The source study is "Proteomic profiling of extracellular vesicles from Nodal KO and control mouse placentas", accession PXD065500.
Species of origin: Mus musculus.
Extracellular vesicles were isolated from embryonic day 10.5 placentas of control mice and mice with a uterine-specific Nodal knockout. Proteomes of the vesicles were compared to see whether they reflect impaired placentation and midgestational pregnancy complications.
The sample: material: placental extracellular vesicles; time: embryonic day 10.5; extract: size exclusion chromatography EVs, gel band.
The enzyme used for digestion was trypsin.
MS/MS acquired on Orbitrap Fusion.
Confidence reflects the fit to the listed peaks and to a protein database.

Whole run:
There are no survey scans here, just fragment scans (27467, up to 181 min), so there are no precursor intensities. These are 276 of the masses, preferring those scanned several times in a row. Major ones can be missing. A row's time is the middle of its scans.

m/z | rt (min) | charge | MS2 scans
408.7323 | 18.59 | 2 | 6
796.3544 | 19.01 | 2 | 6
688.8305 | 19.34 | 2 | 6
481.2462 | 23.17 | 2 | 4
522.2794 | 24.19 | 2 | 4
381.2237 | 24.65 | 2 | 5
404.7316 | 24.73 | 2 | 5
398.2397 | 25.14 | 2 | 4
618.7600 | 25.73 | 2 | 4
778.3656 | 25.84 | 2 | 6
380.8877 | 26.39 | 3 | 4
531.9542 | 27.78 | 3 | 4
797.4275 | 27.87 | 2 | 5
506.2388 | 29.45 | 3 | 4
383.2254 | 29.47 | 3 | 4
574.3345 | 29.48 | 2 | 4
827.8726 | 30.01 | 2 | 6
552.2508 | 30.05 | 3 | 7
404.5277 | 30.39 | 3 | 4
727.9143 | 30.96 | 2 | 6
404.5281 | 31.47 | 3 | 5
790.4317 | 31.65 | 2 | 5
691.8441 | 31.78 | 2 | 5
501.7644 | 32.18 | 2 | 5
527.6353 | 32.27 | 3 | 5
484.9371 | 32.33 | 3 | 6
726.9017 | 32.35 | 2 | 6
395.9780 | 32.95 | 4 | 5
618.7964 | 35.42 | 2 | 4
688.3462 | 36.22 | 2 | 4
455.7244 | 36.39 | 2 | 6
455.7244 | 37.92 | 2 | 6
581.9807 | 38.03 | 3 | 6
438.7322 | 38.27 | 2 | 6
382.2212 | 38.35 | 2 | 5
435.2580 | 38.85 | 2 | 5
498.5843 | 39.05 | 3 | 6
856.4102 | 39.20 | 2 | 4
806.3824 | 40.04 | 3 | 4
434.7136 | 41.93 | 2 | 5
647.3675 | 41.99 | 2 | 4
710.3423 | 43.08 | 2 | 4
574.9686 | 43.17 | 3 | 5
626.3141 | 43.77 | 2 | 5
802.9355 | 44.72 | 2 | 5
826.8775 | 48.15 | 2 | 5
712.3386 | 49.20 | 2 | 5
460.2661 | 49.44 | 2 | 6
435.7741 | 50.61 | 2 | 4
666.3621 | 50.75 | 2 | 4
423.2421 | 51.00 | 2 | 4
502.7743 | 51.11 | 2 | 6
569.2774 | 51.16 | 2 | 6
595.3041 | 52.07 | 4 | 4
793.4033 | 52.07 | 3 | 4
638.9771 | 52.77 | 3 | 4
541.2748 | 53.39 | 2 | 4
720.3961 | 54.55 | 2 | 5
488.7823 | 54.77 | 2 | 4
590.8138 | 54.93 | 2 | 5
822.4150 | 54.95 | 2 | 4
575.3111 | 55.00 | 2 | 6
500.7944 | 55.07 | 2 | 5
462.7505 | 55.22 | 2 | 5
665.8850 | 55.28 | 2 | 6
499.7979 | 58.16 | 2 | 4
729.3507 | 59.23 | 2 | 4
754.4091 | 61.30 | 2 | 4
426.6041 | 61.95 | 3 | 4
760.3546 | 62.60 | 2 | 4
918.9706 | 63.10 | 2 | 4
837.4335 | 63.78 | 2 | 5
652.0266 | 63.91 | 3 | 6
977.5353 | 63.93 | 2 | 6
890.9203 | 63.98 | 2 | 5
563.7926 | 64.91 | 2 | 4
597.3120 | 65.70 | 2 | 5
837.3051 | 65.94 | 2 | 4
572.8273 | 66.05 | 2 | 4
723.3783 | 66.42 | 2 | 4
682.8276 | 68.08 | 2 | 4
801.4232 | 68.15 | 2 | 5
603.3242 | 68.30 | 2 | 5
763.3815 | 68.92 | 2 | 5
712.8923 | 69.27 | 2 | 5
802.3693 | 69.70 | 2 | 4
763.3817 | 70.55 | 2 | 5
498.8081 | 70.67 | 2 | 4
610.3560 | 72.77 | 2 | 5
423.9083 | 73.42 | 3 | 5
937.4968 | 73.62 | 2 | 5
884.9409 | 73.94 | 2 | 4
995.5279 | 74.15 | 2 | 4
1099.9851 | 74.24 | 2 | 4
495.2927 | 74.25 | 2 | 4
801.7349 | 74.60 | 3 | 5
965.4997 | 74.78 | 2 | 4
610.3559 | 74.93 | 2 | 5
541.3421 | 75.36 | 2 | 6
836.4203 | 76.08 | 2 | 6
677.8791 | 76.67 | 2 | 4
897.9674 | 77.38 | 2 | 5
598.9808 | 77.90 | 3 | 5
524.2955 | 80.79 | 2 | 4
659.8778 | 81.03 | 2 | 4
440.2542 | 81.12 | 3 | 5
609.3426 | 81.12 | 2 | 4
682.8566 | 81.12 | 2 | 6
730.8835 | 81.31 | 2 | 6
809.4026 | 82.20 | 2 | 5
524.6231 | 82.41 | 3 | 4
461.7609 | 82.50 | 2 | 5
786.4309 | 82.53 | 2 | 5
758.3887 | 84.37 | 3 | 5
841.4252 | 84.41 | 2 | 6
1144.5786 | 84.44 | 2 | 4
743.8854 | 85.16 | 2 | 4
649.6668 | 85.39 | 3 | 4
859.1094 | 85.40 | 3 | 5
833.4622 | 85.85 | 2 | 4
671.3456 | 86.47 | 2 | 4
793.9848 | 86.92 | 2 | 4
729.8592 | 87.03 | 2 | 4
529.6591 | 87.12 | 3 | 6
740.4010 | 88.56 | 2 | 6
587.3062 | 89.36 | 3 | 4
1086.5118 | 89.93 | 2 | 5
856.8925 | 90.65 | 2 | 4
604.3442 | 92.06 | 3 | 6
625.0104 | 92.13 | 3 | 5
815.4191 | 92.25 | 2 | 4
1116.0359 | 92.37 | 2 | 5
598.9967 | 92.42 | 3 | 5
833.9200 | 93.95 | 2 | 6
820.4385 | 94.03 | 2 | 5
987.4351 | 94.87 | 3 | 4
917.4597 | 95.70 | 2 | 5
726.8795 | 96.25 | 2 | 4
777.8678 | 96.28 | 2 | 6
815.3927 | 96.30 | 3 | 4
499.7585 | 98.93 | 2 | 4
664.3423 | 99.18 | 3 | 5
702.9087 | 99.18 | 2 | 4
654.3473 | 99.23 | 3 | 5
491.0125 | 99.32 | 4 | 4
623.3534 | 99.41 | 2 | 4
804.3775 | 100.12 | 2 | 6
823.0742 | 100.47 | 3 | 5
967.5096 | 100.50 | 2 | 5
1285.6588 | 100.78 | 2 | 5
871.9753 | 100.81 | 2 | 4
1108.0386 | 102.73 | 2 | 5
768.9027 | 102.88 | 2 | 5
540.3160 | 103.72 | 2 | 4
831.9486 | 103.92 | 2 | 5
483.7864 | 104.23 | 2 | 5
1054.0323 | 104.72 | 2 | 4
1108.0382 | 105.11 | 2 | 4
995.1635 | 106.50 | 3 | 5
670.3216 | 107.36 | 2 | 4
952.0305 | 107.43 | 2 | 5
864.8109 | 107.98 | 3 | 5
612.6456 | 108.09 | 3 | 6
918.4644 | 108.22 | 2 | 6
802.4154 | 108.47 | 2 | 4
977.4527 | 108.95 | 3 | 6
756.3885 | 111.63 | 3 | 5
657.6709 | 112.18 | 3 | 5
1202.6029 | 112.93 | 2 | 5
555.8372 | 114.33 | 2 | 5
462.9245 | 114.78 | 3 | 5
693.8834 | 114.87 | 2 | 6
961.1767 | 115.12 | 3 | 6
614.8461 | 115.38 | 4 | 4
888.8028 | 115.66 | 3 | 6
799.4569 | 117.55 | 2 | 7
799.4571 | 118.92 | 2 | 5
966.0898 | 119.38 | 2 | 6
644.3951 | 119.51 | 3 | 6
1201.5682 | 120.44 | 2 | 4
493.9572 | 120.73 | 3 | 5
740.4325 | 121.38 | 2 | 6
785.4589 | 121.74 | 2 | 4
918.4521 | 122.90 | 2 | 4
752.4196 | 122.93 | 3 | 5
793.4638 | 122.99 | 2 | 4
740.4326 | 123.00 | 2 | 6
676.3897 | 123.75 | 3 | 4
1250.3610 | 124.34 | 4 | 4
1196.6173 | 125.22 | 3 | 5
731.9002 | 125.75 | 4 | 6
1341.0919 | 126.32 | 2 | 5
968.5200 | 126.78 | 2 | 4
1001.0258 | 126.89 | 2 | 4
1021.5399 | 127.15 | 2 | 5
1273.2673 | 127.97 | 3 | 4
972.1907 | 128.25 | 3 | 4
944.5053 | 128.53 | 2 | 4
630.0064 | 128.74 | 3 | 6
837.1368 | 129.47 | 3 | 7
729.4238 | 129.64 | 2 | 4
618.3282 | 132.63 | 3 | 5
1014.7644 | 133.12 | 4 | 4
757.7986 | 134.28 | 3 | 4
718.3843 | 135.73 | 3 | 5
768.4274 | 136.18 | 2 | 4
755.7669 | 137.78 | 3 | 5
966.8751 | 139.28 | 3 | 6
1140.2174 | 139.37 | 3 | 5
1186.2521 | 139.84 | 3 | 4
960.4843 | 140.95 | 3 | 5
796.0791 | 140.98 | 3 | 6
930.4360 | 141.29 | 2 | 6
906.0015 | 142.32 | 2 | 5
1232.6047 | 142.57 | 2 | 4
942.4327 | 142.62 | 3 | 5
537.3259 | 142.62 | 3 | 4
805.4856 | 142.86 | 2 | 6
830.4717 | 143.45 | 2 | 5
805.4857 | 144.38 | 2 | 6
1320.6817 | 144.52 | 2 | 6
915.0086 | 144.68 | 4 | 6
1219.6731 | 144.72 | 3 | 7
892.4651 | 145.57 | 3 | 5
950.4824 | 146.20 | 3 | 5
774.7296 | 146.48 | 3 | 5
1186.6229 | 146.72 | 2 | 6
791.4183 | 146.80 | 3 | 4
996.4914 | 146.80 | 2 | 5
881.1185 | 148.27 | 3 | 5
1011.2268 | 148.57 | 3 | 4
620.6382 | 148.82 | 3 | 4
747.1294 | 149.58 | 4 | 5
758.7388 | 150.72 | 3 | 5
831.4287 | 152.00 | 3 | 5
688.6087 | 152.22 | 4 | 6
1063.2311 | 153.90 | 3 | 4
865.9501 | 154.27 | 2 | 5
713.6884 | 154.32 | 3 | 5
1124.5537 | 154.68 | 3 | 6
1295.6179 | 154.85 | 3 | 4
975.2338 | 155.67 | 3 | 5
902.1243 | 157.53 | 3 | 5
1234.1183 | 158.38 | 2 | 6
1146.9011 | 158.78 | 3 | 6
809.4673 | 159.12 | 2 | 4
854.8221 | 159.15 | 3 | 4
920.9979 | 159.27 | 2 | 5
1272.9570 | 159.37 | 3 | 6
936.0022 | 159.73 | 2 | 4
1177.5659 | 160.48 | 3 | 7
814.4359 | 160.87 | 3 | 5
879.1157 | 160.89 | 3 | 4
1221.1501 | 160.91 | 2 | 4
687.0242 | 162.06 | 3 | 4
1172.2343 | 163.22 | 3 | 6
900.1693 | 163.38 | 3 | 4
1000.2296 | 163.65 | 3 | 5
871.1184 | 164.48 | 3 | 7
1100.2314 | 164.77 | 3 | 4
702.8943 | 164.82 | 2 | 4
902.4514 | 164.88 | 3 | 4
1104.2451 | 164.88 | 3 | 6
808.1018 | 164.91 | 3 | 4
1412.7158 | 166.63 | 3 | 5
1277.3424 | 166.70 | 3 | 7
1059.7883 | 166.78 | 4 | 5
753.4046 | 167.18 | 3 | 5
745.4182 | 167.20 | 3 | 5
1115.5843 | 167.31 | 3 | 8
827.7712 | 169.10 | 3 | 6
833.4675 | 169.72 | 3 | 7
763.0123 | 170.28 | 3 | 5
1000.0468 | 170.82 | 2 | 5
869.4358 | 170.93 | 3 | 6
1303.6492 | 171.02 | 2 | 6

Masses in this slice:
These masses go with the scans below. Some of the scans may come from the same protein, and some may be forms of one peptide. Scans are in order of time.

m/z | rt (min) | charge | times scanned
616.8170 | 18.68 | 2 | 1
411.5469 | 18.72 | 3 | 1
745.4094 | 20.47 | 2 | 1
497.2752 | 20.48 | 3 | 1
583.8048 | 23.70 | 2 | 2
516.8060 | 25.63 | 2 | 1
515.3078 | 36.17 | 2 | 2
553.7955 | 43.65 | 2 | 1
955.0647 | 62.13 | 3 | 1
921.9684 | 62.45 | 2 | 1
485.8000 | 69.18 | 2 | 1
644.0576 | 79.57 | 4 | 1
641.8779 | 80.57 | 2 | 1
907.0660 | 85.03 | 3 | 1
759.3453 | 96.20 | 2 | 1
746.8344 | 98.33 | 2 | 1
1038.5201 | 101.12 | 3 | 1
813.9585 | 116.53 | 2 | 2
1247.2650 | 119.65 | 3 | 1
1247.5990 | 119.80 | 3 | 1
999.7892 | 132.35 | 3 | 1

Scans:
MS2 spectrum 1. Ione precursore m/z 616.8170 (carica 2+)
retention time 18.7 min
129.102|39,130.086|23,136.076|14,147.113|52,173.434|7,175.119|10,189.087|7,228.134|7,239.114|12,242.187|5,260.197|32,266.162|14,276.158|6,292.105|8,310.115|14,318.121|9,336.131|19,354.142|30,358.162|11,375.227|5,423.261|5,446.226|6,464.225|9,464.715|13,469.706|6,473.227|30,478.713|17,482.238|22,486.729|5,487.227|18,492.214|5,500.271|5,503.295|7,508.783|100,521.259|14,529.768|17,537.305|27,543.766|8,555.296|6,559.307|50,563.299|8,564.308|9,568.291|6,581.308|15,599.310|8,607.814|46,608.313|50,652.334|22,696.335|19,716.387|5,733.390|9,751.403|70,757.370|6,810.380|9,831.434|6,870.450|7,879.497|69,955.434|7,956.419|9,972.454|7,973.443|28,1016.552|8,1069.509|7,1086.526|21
Top candidate: DTHKVDNYLK - confident, 99%
Matched peaks: 129.102 [y1-H2O], 130.086 [y1-NH3], 136.076 [imm(Y)], 147.113 [y1], 189.087 [a2], 239.114 [TH internal], 242.187 [y2-H2O], 260.197 [y2], 266.162 [HK internal], 336.131 [b3-H2O], 354.142 [b3], 423.261 [y3], 464.225 [b4-H2O], 478.713 [b8-NH3++], 482.238 [b4], 487.227 [b8++], 492.214 [VDNY internal], 500.271 [y8-NH3++], 508.783 [y8++], 537.305 [y4], 543.766 [b9++], 559.307 [y9++], 563.299 [b5-H2O], 581.308 [b5], 607.814 [parent-H2O++], 608.313 [parent-NH3++], 652.334 [y5], 696.335 [b6], 733.390 [y6-H2O], 751.403 [y6], 810.380 [b7], 879.497 [y7], 955.434 [b8-H2O], 956.419 [b8-NH3], 973.443 [b8], 1016.552 [y8], 1069.509 [b9-NH3], 1086.526 [b9]

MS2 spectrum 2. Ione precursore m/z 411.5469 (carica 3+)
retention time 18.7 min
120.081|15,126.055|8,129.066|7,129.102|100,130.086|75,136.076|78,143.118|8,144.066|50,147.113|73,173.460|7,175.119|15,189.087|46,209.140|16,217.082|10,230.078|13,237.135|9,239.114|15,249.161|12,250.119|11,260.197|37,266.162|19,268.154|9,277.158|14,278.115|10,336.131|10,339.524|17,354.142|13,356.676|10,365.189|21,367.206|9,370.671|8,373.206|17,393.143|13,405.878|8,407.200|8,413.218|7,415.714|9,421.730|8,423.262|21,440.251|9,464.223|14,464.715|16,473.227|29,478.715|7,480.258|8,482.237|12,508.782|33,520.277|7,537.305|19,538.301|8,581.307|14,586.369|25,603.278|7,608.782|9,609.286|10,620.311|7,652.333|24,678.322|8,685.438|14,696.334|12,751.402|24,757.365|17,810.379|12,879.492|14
The same neutral mass as scan 1, in a different charge state and at about the same time. Recurring here: that scan's y1, y2, y3, y4, y5, y6, y7 and y8++.
Top candidate: DTHKVDNYLK - confident, 99%
Matched peaks: 129.102 [y1-H2O], 130.086 [y1-NH3], 136.076 [imm(Y)], 147.113 [y1], 189.087 [a2], 217.082 [b2], 230.078 [DN internal], 239.114 [TH internal], 249.161 [YL-CO internal], 250.119 [NY-CO internal], 260.197 [y2], 266.162 [HK internal], 277.158 [YL internal], 278.115 [NY internal], 336.131 [b3-H2O], 339.524 [y8+++], 354.142 [b3], 367.206 [THK internal], 373.206 [y9+++], 393.143 [DNY internal], 405.878 [parent-NH3+++], 423.262 [y3], 440.251 [y7++], 464.223 [b4-H2O], 478.715 [b8-NH3++], 480.258 [HKVD internal], 482.237 [b4], 508.782 [y8++], 520.277 [y4-NH3], 537.305 [y4], 538.301 [y4 13C], 581.307 [b5], 652.333 [y5], 678.322 [b6-H2O], 696.334 [b6], 751.402 [y6], 810.379 [b7], 879.492 [y7]

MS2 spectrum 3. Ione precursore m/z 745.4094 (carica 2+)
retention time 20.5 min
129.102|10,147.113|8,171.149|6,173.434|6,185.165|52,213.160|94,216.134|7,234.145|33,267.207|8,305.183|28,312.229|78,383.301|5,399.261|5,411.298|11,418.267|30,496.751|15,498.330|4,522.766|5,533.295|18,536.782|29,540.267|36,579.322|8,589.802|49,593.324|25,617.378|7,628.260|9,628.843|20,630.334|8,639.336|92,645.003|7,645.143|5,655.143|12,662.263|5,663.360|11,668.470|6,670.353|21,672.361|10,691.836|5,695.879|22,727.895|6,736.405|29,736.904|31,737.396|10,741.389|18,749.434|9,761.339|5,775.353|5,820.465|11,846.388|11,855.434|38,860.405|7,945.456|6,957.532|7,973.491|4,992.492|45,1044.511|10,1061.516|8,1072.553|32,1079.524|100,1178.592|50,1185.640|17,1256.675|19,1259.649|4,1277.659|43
Top candidate: VIVVSHNAHDLASK - confident, 99%
Matched peaks: 129.102 [y1-H2O], 147.113 [y1], 185.165 [a2], 213.160 [b2], 216.134 [y2-H2O], 234.145 [y2], 305.183 [y3], 312.229 [b3], 383.301 [a4], 399.261 [IVVS internal], 411.298 [b4], 418.267 [y4], 496.751 [y9++], 498.330 [b5], 533.295 [y5], 536.782 [b10++], 540.267 [y10++], 589.802 [y11++], 593.324 [b11++], 617.378 [b6-H2O], 628.843 [b12++], 630.334 [y12-H2O++], 639.336 [y12++], 663.360 [b13-H2O++], 670.353 [y6], 672.361 [b13++], 695.879 [y13++], 736.405 [parent-H2O++], 736.904 [parent-NH3++], 737.396 [parent-NH3++ 13C], 741.389 [y7], 749.434 [b7], 820.465 [b8], 855.434 [y8], 957.532 [b9], 992.492 [y9], 1061.516 [y10-H2O], 1072.553 [b10], 1079.524 [y10], 1178.592 [y11], 1185.640 [b11], 1256.675 [b12], 1259.649 [y12-H2O], 1277.659 [y12]

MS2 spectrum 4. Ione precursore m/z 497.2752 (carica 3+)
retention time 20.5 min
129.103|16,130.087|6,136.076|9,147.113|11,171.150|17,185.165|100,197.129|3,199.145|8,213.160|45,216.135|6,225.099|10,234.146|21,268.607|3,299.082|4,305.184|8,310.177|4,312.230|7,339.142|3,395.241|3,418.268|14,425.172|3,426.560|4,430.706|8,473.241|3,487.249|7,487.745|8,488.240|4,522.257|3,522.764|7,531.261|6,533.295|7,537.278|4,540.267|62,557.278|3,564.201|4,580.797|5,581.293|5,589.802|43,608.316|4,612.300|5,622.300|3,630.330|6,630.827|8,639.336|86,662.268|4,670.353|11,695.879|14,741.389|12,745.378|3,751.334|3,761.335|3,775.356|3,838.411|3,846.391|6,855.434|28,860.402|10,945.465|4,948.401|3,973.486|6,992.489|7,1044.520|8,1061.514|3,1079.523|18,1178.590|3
Same neutral mass as scan 3, at another charge and at about the same time. The peaks in common include that scan's y8, y9, y10, y10++, y11, y11++, y12++ and y13++.
Top candidate: VIVVSHNAHDLASK - confident, 99%
Matched peaks: 129.103 [y1-H2O], 130.087 [y1-NH3], 147.113 [y1], 171.150 [VV-CO internal], 185.165 [a2], 199.145 [VV internal], 213.160 [b2], 216.135 [y2-H2O], 225.099 [SH internal], 234.146 [y2], 305.184 [y3], 312.230 [b3], 339.142 [SHN internal], 418.268 [y4], 426.560 [y12+++], 487.745 [y9-H2O++], 488.240 [y9-NH3++], 531.261 [y10-H2O++], 533.295 [y5], 540.267 [y10++], 580.797 [y11-H2O++], 581.293 [y11-NH3++], 589.802 [y11++], 630.330 [y12-H2O++], 630.827 [y12-NH3++], 639.336 [y12++], 670.353 [y6], 695.879 [y13++], 741.389 [y7], 838.411 [y8-NH3], 855.434 [y8], 992.489 [y9], 1061.514 [y10-H2O], 1079.523 [y10], 1178.590 [y11]

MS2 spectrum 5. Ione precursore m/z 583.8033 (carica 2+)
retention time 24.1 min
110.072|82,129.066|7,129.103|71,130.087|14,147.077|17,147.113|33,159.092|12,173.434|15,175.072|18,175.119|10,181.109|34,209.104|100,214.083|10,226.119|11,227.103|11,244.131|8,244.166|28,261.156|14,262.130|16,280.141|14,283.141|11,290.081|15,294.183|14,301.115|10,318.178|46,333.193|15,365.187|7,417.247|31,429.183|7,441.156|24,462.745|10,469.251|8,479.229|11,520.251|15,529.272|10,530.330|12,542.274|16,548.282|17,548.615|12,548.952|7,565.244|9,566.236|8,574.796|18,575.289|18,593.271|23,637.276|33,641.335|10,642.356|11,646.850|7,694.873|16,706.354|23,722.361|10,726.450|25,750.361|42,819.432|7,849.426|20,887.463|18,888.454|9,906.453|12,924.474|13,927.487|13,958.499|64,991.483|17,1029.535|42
Top candidate: HAAC[+58.0055]PVLVGNK - probable, 90%
Matched peaks: 110.072 [imm(H)], 129.103 [y1-H2O], 130.087 [y1-NH3], 147.113 [y1], 181.109 [a2], 209.104 [b2], 244.131 [y2-NH3], 261.156 [y2], 262.130 [b3-H2O], 280.141 [b3], 318.178 [y3], 417.247 [y4], 429.183 [AC[+58.0055]PV internal], 441.156 [b4], 530.330 [y5], 574.796 [parent-H2O++], 575.289 [parent-NH3++], 637.276 [b6], 722.361 [a7], 726.450 [y7], 750.361 [b7], 849.426 [b8], 887.463 [y8], 888.454 [y8 13C], 906.453 [b9], 958.499 [y9], 1029.535 [y10]

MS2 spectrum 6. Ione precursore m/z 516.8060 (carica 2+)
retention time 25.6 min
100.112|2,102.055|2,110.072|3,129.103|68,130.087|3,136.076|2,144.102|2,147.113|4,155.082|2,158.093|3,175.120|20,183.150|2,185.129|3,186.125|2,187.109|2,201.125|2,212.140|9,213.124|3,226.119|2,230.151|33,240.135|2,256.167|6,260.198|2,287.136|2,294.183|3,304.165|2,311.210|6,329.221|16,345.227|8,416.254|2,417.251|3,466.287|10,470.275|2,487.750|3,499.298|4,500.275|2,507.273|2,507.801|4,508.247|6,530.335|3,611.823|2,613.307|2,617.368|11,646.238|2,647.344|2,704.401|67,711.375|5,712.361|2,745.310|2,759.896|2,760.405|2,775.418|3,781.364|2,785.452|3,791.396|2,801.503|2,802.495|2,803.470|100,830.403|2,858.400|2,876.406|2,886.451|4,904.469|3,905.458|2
Top candidate: KTLAAQTATK - probable, 90%
Matched peaks: 129.103 [y1-H2O], 130.087 [y1-NH3], 147.113 [y1], 212.140 [b2-H2O], 213.124 [b2-NH3], 230.151 [b2], 256.167 [LAA internal], 507.801 [parent-H2O++], 785.452 [b8], 803.470 [y8]

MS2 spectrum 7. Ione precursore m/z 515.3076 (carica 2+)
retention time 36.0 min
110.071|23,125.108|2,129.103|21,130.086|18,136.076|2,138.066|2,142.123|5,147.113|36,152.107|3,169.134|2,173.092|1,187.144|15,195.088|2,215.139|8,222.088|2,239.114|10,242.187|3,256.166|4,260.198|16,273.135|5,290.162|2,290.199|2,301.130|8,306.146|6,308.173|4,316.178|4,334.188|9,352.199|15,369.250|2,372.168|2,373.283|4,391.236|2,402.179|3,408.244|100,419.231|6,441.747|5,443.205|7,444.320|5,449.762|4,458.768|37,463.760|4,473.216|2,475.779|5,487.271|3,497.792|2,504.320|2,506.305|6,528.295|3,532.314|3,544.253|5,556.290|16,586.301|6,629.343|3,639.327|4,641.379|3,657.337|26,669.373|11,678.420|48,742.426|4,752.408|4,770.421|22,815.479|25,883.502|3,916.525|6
Top candidate: LTHYAALLK - confident, 99%
Matched peaks: 110.071 [imm(H)], 129.103 [y1-H2O], 130.086 [y1-NH3], 136.076 [imm(Y)], 147.113 [y1], 187.144 [a2], 215.139 [b2], 239.114 [TH internal], 242.187 [y2-H2O], 256.166 [AAL internal], 260.198 [y2], 273.135 [HY-CO internal], 301.130 [HY internal], 306.146 [YAA internal], 334.188 [b3-H2O], 352.199 [b3], 369.250 [AALL internal], 372.168 [HYA internal], 373.283 [y3], 402.179 [THY internal], 408.244 [y7++], 419.231 [YAAL internal], 443.205 [HYAA internal], 444.320 [y4], 449.762 [y8-H2O++], 458.768 [y8++], 473.216 [THYA internal], 506.305 [parent-H2O++], 586.301 [b5], 629.343 [a6], 639.327 [b6-H2O], 657.337 [b6], 678.420 [y6], 742.426 [a7], 752.408 [b7-H2O], 770.421 [b7], 815.479 [y7], 883.502 [b8], 916.525 [y8]

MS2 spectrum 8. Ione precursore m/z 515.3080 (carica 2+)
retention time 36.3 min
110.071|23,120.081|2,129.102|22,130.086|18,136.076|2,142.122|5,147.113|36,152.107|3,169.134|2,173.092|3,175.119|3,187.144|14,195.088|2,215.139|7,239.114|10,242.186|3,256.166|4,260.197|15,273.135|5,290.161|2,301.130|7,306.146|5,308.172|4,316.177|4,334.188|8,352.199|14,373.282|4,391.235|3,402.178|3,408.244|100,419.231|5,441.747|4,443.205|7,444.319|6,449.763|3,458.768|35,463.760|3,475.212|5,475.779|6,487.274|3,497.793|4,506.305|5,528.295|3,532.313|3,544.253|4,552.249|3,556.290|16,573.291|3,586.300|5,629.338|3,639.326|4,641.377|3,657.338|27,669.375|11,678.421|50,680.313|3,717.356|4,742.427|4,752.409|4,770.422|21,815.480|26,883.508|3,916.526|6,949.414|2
The same precursor as scan 7 and at about the same time. The peaks in common include that scan's y2, y3, y4, y6, y7, y7++, y8 and y8++.
Top candidate: LTHYAALLK - confident, 99%
Matched peaks: 110.071 [imm(H)], 129.102 [y1-H2O], 130.086 [y1-NH3], 136.076 [imm(Y)], 147.113 [y1], 187.144 [a2], 215.139 [b2], 239.114 [TH internal], 242.186 [y2-H2O], 256.166 [AAL internal], 260.197 [y2], 273.135 [HY-CO internal], 301.130 [HY internal], 306.146 [YAA internal], 334.188 [b3-H2O], 352.199 [b3], 373.282 [y3], 402.178 [THY internal], 408.244 [y7++], 419.231 [YAAL internal], 443.205 [HYAA internal], 444.319 [y4], 449.763 [y8-H2O++], 458.768 [y8++], 506.305 [parent-H2O++], 586.300 [b5], 629.338 [a6], 639.326 [b6-H2O], 657.338 [b6], 678.421 [y6], 742.427 [a7], 752.409 [b7-H2O], 770.422 [b7], 815.480 [y7], 883.508 [b8], 916.526 [y8]

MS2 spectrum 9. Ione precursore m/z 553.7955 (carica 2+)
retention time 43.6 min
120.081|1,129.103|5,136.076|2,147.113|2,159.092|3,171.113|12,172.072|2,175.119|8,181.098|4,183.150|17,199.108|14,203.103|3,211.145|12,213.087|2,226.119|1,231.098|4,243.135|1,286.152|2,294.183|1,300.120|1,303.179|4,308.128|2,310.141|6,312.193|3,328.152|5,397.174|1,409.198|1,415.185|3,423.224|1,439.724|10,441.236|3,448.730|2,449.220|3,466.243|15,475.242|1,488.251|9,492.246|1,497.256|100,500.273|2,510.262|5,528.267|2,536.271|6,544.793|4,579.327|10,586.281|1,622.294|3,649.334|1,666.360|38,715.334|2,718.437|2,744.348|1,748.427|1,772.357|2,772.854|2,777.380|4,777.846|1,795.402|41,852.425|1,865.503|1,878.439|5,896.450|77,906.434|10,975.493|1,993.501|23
Top candidate: LPTESLYQR - confident, 99%
Matched peaks: 136.076 [imm(Y)], 171.113 [PT-CO internal], 175.119 [y1], 181.098 [PT-H2O internal], 183.150 [a2], 199.108 [PT internal], 203.103 [TE-CO internal], 211.145 [b2], 213.087 [TE-H2O internal], 231.098 [TE internal], 286.152 [y2-NH3], 294.183 [b3-H2O], 303.179 [y2], 310.141 [PTE-H2O internal], 312.193 [b3], 328.152 [PTE internal], 415.185 [PTES internal], 423.224 [b4-H2O], 439.724 [y7-H2O++], 441.236 [b4], 448.730 [y7++], 449.220 [y3-NH3], 466.243 [y3], 488.251 [y8-H2O++], 492.246 [SLYQ internal], 497.256 [y8++], 500.273 [a5], 510.262 [b5-H2O], 528.267 [b5], 544.793 [parent-H2O++], 579.327 [y4], 649.334 [y5-NH3], 666.360 [y5], 795.402 [y6], 878.439 [y7-H2O], 896.450 [y7], 975.493 [y8-H2O], 993.501 [y8]

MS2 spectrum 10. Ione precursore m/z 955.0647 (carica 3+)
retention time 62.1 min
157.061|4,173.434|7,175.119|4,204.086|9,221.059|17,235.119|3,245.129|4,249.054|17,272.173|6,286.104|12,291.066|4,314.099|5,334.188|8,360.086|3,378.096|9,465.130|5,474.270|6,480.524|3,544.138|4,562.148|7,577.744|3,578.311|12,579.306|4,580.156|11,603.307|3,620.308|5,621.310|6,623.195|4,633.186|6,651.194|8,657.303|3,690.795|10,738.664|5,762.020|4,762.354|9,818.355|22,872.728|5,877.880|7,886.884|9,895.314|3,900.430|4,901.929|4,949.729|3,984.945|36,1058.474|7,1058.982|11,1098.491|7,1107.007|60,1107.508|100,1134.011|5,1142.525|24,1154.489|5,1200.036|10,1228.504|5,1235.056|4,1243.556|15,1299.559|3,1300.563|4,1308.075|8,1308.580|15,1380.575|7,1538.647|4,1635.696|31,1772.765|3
Top candidate: SC[+58.0055]ESDAPFPVHPGTPEC[+58.0055]C[+58.0055]TKEGLER - probable, 90%
Matched peaks: 175.119 [y1], 221.059 [a2], 235.119 [HP internal], 245.129 [PF internal], 249.054 [b2], 291.066 [C[+58.0055]E internal], 334.188 [PVH internal], 360.086 [b3-H2O], 378.096 [b3], 465.130 [b4], 474.270 [y4], 562.148 [b5-H2O], 577.744 [y9++], 578.311 [PFPVH internal], 579.306 [PFPVH internal 13C], 580.156 [b5], 603.307 [y5], 623.195 [a6], 633.186 [b6-H2O], 651.194 [b6], 690.795 [y11++], 818.355 [y14++], 877.880 [y15-H2O++], 886.884 [y15++], 895.314 [b8], 984.945 [y17++], 1058.474 [y18++], 1058.982 [y18++ 13C], 1098.491 [y19-NH3++], 1107.007 [y19++], 1107.508 [y19++ 13C], 1134.011 [y20-NH3++], 1142.525 [y20++], 1154.489 [y9], 1200.036 [y21++], 1228.504 [b11], 1243.556 [y22++], 1299.559 [y23-NH3++], 1308.075 [y23++], 1308.580 [y23++ 13C], 1380.575 [y11], 1538.647 [y13], 1635.696 [y14], 1772.765 [y15]

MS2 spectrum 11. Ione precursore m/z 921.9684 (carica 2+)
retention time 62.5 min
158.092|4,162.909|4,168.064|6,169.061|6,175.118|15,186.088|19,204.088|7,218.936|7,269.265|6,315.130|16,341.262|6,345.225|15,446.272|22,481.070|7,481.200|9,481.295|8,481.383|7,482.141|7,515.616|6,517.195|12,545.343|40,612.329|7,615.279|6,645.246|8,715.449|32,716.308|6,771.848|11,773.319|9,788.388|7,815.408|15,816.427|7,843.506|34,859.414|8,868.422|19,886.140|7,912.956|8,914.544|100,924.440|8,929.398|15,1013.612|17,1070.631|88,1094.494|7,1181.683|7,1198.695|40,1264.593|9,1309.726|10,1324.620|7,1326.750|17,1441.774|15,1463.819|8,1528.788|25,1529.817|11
Top candidate: NAESDQQGVAQGIVTGIR - confident, 99%
Matched peaks: 158.092 [a2], 169.061 [b2-NH3], 175.118 [y1], 186.088 [b2], 315.130 [b3], 345.225 [y3], 446.272 [y4], 517.195 [b5], 545.343 [y5], 645.246 [b6], 715.449 [y7], 843.506 [y8], 912.956 [parent-H2O++], 914.544 [y9], 929.398 [b9], 1013.612 [y10], 1070.631 [y11], 1198.695 [y12], 1309.726 [y13-NH3], 1326.750 [y13], 1441.774 [y14]

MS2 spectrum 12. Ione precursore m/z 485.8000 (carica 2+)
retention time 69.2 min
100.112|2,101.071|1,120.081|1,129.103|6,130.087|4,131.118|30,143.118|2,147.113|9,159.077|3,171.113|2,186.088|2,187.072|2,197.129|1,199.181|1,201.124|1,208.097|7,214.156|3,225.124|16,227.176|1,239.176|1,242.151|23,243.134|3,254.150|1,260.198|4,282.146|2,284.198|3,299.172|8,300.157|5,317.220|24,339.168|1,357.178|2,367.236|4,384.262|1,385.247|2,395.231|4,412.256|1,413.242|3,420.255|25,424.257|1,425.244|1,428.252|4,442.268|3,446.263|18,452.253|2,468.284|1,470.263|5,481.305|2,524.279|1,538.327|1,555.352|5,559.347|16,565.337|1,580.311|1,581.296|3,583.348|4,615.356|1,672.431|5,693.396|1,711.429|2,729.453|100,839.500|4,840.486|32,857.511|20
Top candidate: IQGLLEGLK - confident, 99%
Matched peaks: 101.071 [imm(Q)], 129.103 [y1-H2O], 130.087 [y1-NH3], 143.118 [GL-CO internal], 147.113 [y1], 159.077 [EG-CO internal], 171.113 [GL internal], 186.088 [QG internal], 187.072 [EG internal], 199.181 [LL-CO internal], 214.156 [a2], 225.124 [b2-NH3], 227.176 [LL internal], 242.151 [b2], 243.134 [LE internal], 260.198 [y2], 282.146 [b3-NH3], 284.198 [GLL internal], 299.172 [b3], 300.157 [LEG internal], 317.220 [y3], 384.262 [a4], 395.231 [b4-NH3], 412.256 [b4], 413.242 [GLLE internal], 420.255 [y8-H2O++], 428.252 [y4-H2O], 446.263 [y4], 559.347 [y5], 672.431 [y6], 693.396 [b7-H2O], 729.453 [y7], 839.500 [y8-H2O], 840.486 [y8-NH3], 857.511 [y8]

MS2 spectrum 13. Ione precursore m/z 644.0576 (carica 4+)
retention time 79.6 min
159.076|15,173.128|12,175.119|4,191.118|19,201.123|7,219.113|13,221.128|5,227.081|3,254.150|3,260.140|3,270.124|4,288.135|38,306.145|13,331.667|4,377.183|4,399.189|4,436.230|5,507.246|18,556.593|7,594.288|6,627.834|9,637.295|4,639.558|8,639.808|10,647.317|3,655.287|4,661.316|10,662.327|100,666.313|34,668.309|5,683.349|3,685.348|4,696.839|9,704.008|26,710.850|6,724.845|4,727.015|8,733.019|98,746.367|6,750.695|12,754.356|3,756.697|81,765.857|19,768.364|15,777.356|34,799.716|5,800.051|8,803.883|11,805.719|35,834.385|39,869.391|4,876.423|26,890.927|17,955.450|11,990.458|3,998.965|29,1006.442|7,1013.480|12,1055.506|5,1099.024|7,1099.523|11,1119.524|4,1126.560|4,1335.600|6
Top candidate: GTFASLSELHC[+58.0055]DKLHVDPENFR - probable, 90%
Matched peaks: 159.076 [b2], 173.128 [SL-CO internal], 175.119 [y1], 191.118 [FA-CO internal], 201.123 [SL internal], 219.113 [FA internal], 288.135 [b3-H2O], 306.145 [b3], 331.667 [y5++], 377.183 [b4], 436.230 [y3], 507.246 [y8++], 556.593 [y13+++], 594.288 [y14+++], 627.834 [y10++], 639.558 [parent-H2O++++], 639.808 [parent-NH3++++], 662.327 [y5], 666.313 [y16+++], 685.348 [y11++], 704.008 [y17+++], 733.019 [y18+++], 756.697 [y19+++], 765.857 [y12++], 777.356 [y6], 805.719 [y20+++], 834.385 [y13++], 876.423 [y7], 890.927 [y14++], 955.450 [y15++], 990.458 [y16-NH3++], 998.965 [y16++], 1013.480 [y8], 1055.506 [y17++], 1099.024 [y18++], 1099.523 [y18++ 13C], 1126.560 [y9]

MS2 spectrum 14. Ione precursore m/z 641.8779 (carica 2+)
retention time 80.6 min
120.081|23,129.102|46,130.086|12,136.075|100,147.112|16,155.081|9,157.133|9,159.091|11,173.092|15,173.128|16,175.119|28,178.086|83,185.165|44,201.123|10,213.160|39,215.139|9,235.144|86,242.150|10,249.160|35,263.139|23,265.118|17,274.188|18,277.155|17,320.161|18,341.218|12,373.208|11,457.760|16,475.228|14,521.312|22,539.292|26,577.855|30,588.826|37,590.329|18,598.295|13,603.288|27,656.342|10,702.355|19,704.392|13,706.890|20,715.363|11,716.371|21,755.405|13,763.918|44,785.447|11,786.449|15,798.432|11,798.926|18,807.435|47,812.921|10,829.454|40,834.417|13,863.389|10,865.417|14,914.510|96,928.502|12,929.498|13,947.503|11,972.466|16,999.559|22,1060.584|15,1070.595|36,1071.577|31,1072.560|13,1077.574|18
Top candidate: VLAGILNNVDVR - confident, 99%
Matched peaks: 175.119 [y1], 185.165 [a2], 213.160 [b2], 274.188 [y2], 341.218 [b4], 716.371 [y6], 829.454 [y7], 999.559 [y9], 1070.595 [y10]

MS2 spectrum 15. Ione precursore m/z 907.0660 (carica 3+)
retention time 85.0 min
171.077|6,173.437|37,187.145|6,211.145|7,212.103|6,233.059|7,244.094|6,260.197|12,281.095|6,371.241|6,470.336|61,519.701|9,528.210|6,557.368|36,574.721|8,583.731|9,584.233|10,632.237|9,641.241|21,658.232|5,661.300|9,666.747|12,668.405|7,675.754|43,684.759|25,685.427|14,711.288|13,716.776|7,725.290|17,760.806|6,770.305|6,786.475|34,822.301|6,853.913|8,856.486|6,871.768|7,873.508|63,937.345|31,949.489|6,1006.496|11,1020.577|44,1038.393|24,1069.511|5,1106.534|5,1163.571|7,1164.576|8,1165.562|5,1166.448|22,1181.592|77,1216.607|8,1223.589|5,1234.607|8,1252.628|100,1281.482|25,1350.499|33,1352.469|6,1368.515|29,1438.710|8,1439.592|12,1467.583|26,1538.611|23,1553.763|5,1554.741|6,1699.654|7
Top candidate: TLREC[+58.0055]C[+58.0055]DTQDSVAC[+58.0055]FSTQSPLLK - probable, 90%
Matched peaks: 187.145 [y3++], 211.145 [PL internal], 233.059 [AC[+58.0055] internal], 244.094 [QD internal], 260.197 [y2], 371.241 [b3], 470.336 [y4], 519.701 [b8++], 557.368 [y5], 574.721 [b9-H2O++], 583.731 [b9++], 584.233 [b9++ 13C], 632.237 [b10-H2O++], 641.241 [b10++], 661.300 [b5], 668.405 [y6-NH3], 675.754 [b11-H2O++], 684.759 [b11++], 685.427 [y6], 725.290 [b12-H2O++], 760.806 [b13-H2O++], 786.475 [y7], 856.486 [y8-NH3], 873.508 [y8], 937.345 [b7], 1020.577 [y9], 1038.393 [b8], 1163.571 [y10-H2O], 1164.576 [y10-NH3], 1165.562 [y10-NH3 13C], 1166.448 [b9], 1181.592 [y10], 1234.607 [y11-H2O], 1252.628 [y11], 1281.482 [b10], 1350.499 [b11-H2O], 1368.515 [b11], 1438.710 [y13], 1439.592 [a12], 1467.583 [b12], 1538.611 [b13], 1553.763 [y14], 1554.741 [y14 13C], 1699.654 [b14]

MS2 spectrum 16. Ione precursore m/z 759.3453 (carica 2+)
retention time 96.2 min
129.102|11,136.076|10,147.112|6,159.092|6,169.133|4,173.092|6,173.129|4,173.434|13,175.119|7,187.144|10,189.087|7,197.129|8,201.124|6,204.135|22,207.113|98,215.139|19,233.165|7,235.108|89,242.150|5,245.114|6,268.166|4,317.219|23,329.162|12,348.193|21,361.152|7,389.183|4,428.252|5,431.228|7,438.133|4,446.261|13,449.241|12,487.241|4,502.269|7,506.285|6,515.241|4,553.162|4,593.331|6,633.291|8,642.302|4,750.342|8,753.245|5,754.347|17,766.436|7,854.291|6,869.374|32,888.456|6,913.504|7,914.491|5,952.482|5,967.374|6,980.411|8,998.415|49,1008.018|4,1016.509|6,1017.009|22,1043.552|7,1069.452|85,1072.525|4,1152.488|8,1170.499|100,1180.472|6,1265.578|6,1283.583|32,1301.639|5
Top candidate: SFLTAEDC[+58.0055]FELGK - probable, 90%
Matched peaks: 129.102 [y1-H2O], 147.112 [y1], 173.092 [TA internal], 187.144 [LT-CO internal], 197.129 [LT-H2O internal], 204.135 [y2], 207.113 [a2], 215.139 [LT internal], 235.108 [b2], 317.219 [y3], 348.193 [b3], 428.252 [y4-H2O], 431.228 [b4-H2O], 438.133 [C[+58.0055]FE internal], 446.261 [y4], 449.241 [b4], 502.269 [b5-H2O], 553.162 [EDC[+58.0055]F internal], 593.331 [y5], 633.291 [y11-H2O++], 642.302 [y11++], 750.342 [parent-H2O++], 754.347 [y6], 869.374 [y7], 980.411 [y8-H2O], 998.415 [y8], 1069.452 [y9], 1152.488 [y10-H2O], 1170.499 [y10], 1265.578 [y11-H2O], 1283.583 [y11]

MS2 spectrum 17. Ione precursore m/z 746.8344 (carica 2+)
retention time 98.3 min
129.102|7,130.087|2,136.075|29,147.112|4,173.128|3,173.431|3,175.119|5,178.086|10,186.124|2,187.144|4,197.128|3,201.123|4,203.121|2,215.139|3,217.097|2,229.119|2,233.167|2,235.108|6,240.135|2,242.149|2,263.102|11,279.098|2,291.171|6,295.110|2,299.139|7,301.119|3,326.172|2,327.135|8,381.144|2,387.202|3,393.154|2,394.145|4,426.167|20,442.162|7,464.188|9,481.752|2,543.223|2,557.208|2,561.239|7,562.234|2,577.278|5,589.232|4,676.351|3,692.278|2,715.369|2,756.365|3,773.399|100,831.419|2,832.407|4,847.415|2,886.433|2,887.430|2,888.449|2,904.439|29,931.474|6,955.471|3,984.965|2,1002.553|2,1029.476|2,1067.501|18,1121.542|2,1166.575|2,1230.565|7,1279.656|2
Top candidate: FDYYMPVIAGC[+58.0055]R - probable, 90%
Matched peaks: 136.075 [imm(Y)], 175.119 [y1], 197.128 [PV internal], 235.108 [a2], 242.149 [IAG internal], 263.102 [b2], 279.098 [DY internal], 295.110 [YM internal], 299.139 [YY-CO internal], 327.135 [YY internal], 387.202 [y7++], 393.154 [y3], 426.167 [b3], 442.162 [DYY internal], 464.188 [y4], 561.239 [a4], 562.234 [a4 13C], 577.278 [y5], 589.232 [b4], 676.351 [y6], 756.365 [y7-NH3], 773.399 [y7], 904.439 [y8], 1029.476 [b8], 1067.501 [y9], 1230.565 [y10]

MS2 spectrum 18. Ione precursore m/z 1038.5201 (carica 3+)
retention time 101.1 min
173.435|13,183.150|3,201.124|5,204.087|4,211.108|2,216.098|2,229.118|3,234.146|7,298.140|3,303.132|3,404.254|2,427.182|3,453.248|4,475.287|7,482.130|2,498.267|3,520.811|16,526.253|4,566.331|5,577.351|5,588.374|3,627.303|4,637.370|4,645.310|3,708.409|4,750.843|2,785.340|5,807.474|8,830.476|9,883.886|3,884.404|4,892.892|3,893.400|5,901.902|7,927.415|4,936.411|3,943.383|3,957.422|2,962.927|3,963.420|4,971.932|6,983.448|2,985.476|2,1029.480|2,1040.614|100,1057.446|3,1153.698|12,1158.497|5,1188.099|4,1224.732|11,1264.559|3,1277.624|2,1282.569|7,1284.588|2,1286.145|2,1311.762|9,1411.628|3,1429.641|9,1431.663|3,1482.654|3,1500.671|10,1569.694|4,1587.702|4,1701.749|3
Top candidate: EVESVTPEHC[+58.0055]IFASNTSALPINQIAAVSK - probable, 90%
Matched peaks: 201.124 [a2], 211.108 [b2-H2O], 216.098 [NT internal], 229.118 [b2], 234.146 [y2], 303.132 [SNT internal], 404.254 [y4], 427.182 [b4-H2O], 453.248 [PINQ internal], 475.287 [y5], 520.811 [y10++], 526.253 [b5-H2O], 566.331 [PINQI internal], 577.351 [y11++], 588.374 [y6], 627.303 [b6-H2O], 637.370 [PINQIA internal], 645.310 [b6], 750.843 [b13++], 785.340 [b14-H2O++], 830.476 [y8], 892.892 [b16-H2O++], 893.400 [b16-NH3++], 901.902 [b16++], 936.411 [b17-H2O++], 971.932 [b18-H2O++], 1040.614 [y10], 1153.698 [y11], 1224.732 [y12], 1264.559 [b11-H2O], 1282.569 [b11], 1311.762 [y13], 1411.628 [b12-H2O], 1429.641 [b12], 1482.654 [b13-H2O], 1500.671 [b13], 1569.694 [b14-H2O], 1587.702 [b14], 1701.749 [b15]

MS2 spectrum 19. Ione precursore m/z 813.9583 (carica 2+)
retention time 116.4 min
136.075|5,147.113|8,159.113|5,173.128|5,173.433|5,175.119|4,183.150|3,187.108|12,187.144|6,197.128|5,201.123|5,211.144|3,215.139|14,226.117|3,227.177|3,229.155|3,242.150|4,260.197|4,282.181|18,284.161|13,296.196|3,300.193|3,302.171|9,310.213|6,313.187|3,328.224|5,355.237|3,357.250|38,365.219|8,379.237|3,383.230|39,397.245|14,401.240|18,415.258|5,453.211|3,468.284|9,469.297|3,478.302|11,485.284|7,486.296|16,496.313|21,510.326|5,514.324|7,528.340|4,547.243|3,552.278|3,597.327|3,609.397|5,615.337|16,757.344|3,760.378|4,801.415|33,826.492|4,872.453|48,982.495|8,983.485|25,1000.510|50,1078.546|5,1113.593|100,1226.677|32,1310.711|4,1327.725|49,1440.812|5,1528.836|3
Top candidate: VSITILQAWEEPLK - confident, 99%
Matched peaks: 147.113 [y1], 159.113 [a2], 173.128 [SI-CO internal], 183.150 [PL-CO internal], 187.108 [b2], 187.144 [IT-CO internal], 197.128 [IT-H2O internal], 201.123 [SI internal], 211.144 [PL internal], 215.139 [IT internal], 227.177 [IL internal], 242.150 [LQ internal], 260.197 [y2], 282.181 [b3-H2O], 284.161 [SIT-H2O internal], 300.193 [b3], 302.171 [SIT internal], 310.213 [ITI-H2O internal], 313.187 [LQA internal], 328.224 [ITI internal], 355.237 [ILQ internal], 357.250 [y3], 383.230 [b4-H2O], 401.240 [b4], 415.258 [SITI internal], 468.284 [y4-H2O], 486.296 [y4], 496.313 [b5-H2O], 514.324 [b5], 597.327 [y5-H2O], 609.397 [b6-H2O], 615.337 [y5], 801.415 [y6], 872.453 [y7], 982.495 [y8-H2O], 983.485 [y8-NH3], 1000.510 [y8], 1113.593 [y9], 1226.677 [y10], 1310.711 [y11-NH3], 1327.725 [y11], 1440.812 [y12]

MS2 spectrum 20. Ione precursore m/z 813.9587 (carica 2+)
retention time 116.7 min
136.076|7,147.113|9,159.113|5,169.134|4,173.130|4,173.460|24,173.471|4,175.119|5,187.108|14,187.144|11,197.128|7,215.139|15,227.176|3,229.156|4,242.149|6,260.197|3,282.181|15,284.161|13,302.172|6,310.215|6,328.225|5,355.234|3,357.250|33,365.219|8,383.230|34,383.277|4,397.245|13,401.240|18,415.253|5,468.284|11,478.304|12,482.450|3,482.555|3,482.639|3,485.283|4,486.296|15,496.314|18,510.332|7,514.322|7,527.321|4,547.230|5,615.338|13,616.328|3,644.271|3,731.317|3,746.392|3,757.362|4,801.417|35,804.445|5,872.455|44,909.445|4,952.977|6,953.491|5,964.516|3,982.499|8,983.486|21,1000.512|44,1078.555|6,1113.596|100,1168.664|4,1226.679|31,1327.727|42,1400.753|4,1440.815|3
The same precursor as scan 19 and at about the same time. The peaks in common include that scan's y5, y6, y7, y8, y9, y10, y11 and y12.
Top candidate: VSITILQAWEEPLK - confident, 99%
Matched peaks: 147.113 [y1], 159.113 [a2], 187.108 [b2], 187.144 [IT-CO internal], 197.128 [IT-H2O internal], 215.139 [IT internal], 227.176 [IL internal], 242.149 [LQ internal], 260.197 [y2], 282.181 [b3-H2O], 284.161 [SIT-H2O internal], 302.172 [SIT internal], 310.215 [ITI-H2O internal], 328.225 [ITI internal], 355.234 [ILQ internal], 357.250 [y3], 383.230 [b4-H2O], 401.240 [b4], 415.253 [SITI internal], 468.284 [y4-H2O], 486.296 [y4], 496.314 [b5-H2O], 514.322 [b5], 615.338 [y5], 801.417 [y6], 872.455 [y7], 982.499 [y8-H2O], 983.486 [y8-NH3], 1000.512 [y8], 1113.596 [y9], 1226.679 [y10], 1327.727 [y11], 1440.815 [y12]

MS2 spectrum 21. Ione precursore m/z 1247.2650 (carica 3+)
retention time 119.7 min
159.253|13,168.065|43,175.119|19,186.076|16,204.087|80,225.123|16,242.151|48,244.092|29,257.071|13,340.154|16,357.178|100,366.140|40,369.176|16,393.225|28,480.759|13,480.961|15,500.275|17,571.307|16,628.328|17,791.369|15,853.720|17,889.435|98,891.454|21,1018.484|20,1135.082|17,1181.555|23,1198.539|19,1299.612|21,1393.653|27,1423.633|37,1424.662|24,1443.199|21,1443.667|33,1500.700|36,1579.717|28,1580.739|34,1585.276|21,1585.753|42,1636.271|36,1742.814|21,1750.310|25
Top candidate: IQDLTGLDVSTAEELQVANYGVGGQYEPHFDFAR - probable, 90%
Matched peaks: 175.119 [y1], 225.123 [b2-NH3], 242.151 [b2], 244.092 [QD internal], 340.154 [b3-NH3], 357.178 [b3], 393.225 [y3], 571.307 [b5], 628.328 [b6], 889.435 [y7], 1018.484 [y8], 1181.555 [y9], 1423.633 [y12], 1579.717 [y14], 1580.739 [y14 13C], 1585.276 [y29++], 1585.753 [b15], 1742.814 [y15]

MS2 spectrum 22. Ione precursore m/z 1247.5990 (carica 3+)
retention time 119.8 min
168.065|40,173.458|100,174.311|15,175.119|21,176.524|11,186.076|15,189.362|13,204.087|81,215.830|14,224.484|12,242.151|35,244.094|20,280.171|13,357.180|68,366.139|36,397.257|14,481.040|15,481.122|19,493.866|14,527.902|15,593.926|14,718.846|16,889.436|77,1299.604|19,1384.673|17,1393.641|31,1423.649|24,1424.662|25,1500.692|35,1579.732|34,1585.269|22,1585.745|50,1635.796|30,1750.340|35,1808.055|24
Top candidate: IQDLTGLDVSTAEELQVAN[Deamidated]YGVGGQYEPHFDFAR - unlikely, 30%; or IQDLTGLDVSTAEELQ[Deamidated]VANYGVGGQYEPHFDFAR - unlikely, 10%
The doubt is over which residue is modified.
Matched peaks, taking the likeliest candidate: 175.119 [y1], 242.151 [b2], 244.094 [QD internal], 357.180 [b3], 889.436 [y7], 1299.604 [y23++], 1393.641 [y25++], 1423.649 [y12], 1424.662 [y12 13C], 1500.692 [y27++], 1579.732 [y14], 1750.340 [y32++]

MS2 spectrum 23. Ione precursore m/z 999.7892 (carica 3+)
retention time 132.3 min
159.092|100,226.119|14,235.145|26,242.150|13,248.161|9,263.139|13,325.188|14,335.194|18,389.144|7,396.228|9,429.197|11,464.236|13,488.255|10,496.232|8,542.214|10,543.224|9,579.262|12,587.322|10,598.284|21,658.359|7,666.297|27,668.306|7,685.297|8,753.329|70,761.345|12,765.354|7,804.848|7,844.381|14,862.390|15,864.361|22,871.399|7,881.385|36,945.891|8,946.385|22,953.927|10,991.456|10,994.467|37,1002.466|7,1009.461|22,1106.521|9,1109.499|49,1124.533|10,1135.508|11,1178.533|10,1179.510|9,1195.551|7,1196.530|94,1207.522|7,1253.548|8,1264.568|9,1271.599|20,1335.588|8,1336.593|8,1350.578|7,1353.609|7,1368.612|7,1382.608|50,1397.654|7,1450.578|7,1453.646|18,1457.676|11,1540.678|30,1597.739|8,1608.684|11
Top candidate: VYPGAVASDYTFWSAWSDLQSSDESTK - confident, 99%
Matched peaks: 226.119 [PGA internal], 235.145 [a2], 242.150 [LQ internal], 248.161 [y2], 263.139 [b2], 325.188 [PGAV internal], 335.194 [y3], 389.144 [WSD internal], 396.228 [PGAVA internal], 464.236 [y4], 488.255 [b5], 579.262 [y5], 587.322 [b6], 658.359 [b7], 666.297 [y6], 753.329 [y7], 864.361 [y8-NH3], 881.385 [y8], 994.467 [y9], 1106.521 [b11-H2O], 1109.499 [y10], 1124.533 [b11], 1179.510 [y11-NH3], 1196.530 [y11], 1271.599 [b12], 1382.608 [y12], 1453.646 [y13], 1457.676 [b13], 1540.678 [y14], 1597.739 [b15-H2O]

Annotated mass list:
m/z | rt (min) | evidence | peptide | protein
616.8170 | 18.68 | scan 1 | DTHKVDNYLK | Prl3b1
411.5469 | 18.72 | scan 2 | DTHKVDNYLK | Prl3b1
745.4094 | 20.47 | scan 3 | VIVVSHNAHDLASK | Prl3b1
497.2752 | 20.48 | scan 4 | VIVVSHNAHDLASK | Prl3b1
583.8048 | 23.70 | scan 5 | HAAC[+58.0055]PVLVGNK | P4ha1
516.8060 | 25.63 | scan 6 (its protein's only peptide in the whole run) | KTLAAQTATK | Lca5l (rests on one peptide)
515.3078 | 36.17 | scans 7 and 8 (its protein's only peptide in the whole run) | LTHYAALLK | Prl2c3 (rests on one peptide)
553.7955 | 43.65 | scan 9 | LPTESLYQR | Prl3b1
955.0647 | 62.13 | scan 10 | SC[+58.0055]ESDAPFPVHPGTPEC[+58.0055]C[+58.0055]TKEGLER | Gc
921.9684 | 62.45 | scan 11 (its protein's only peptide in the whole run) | NAESDQQGVAQGIVTGIR | Mfsd14b (rests on one peptide)
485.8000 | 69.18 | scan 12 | IQGLLEGLK | Prl3b1
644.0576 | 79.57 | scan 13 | GTFASLSELHC[+58.0055]DKLHVDPENFR | Hbb-b1 (or a close relative)
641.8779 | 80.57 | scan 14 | VLAGILNNVDVR | Chst14
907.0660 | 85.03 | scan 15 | TLREC[+58.0055]C[+58.0055]DTQDSVAC[+58.0055]FSTQSPLLK | Gc
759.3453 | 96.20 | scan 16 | SFLTAEDC[+58.0055]FELGK | P4ha1
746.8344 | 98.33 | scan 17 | FDYYMPVIAGC[+58.0055]R | Ada
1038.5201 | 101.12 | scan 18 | EVESVTPEHC[+58.0055]IFASNTSALPINQIAAVSK | Hadha
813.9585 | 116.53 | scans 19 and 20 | VSITILQAWEEPLK | Prl3b1
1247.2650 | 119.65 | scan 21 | IQDLTGLDVSTAEELQVANYGVGGQYEPHFDFAR | P4ha1
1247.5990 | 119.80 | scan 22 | IQDLTGLDVSTAEELQVAN[Deamidated]YGVGGQYEPHFDFAR (only a guess) | P4ha1, if the peptide is right
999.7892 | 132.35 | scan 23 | VYPGAVASDYTFWSAWSDLQSSDESTK | Prl3b1

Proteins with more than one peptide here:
- Scans 1, 2, 3, 4, 9, 12, 19, 20 and 23: 6 peptides of Prolactin-3B1 (Prl3b1, P09586). These scans cover residues 37-59, 107-120, 147-155, 161-187 and 201-210 of its 222 residues.
- Scans 5, 16 and 21: 3 peptides of Prolyl 4-hydroxylase subunit alpha-1 (P4ha1, Q60715). These scans cover residues 160-172, 401-434 and 500-510 of its 534 residues. Scan 22 may belong here too.
- Scans 10 and 15: 2 peptides of Vitamin D-binding protein (Gc, P21614). These scans cover residues 95-119 and 371-393 of its 476 residues.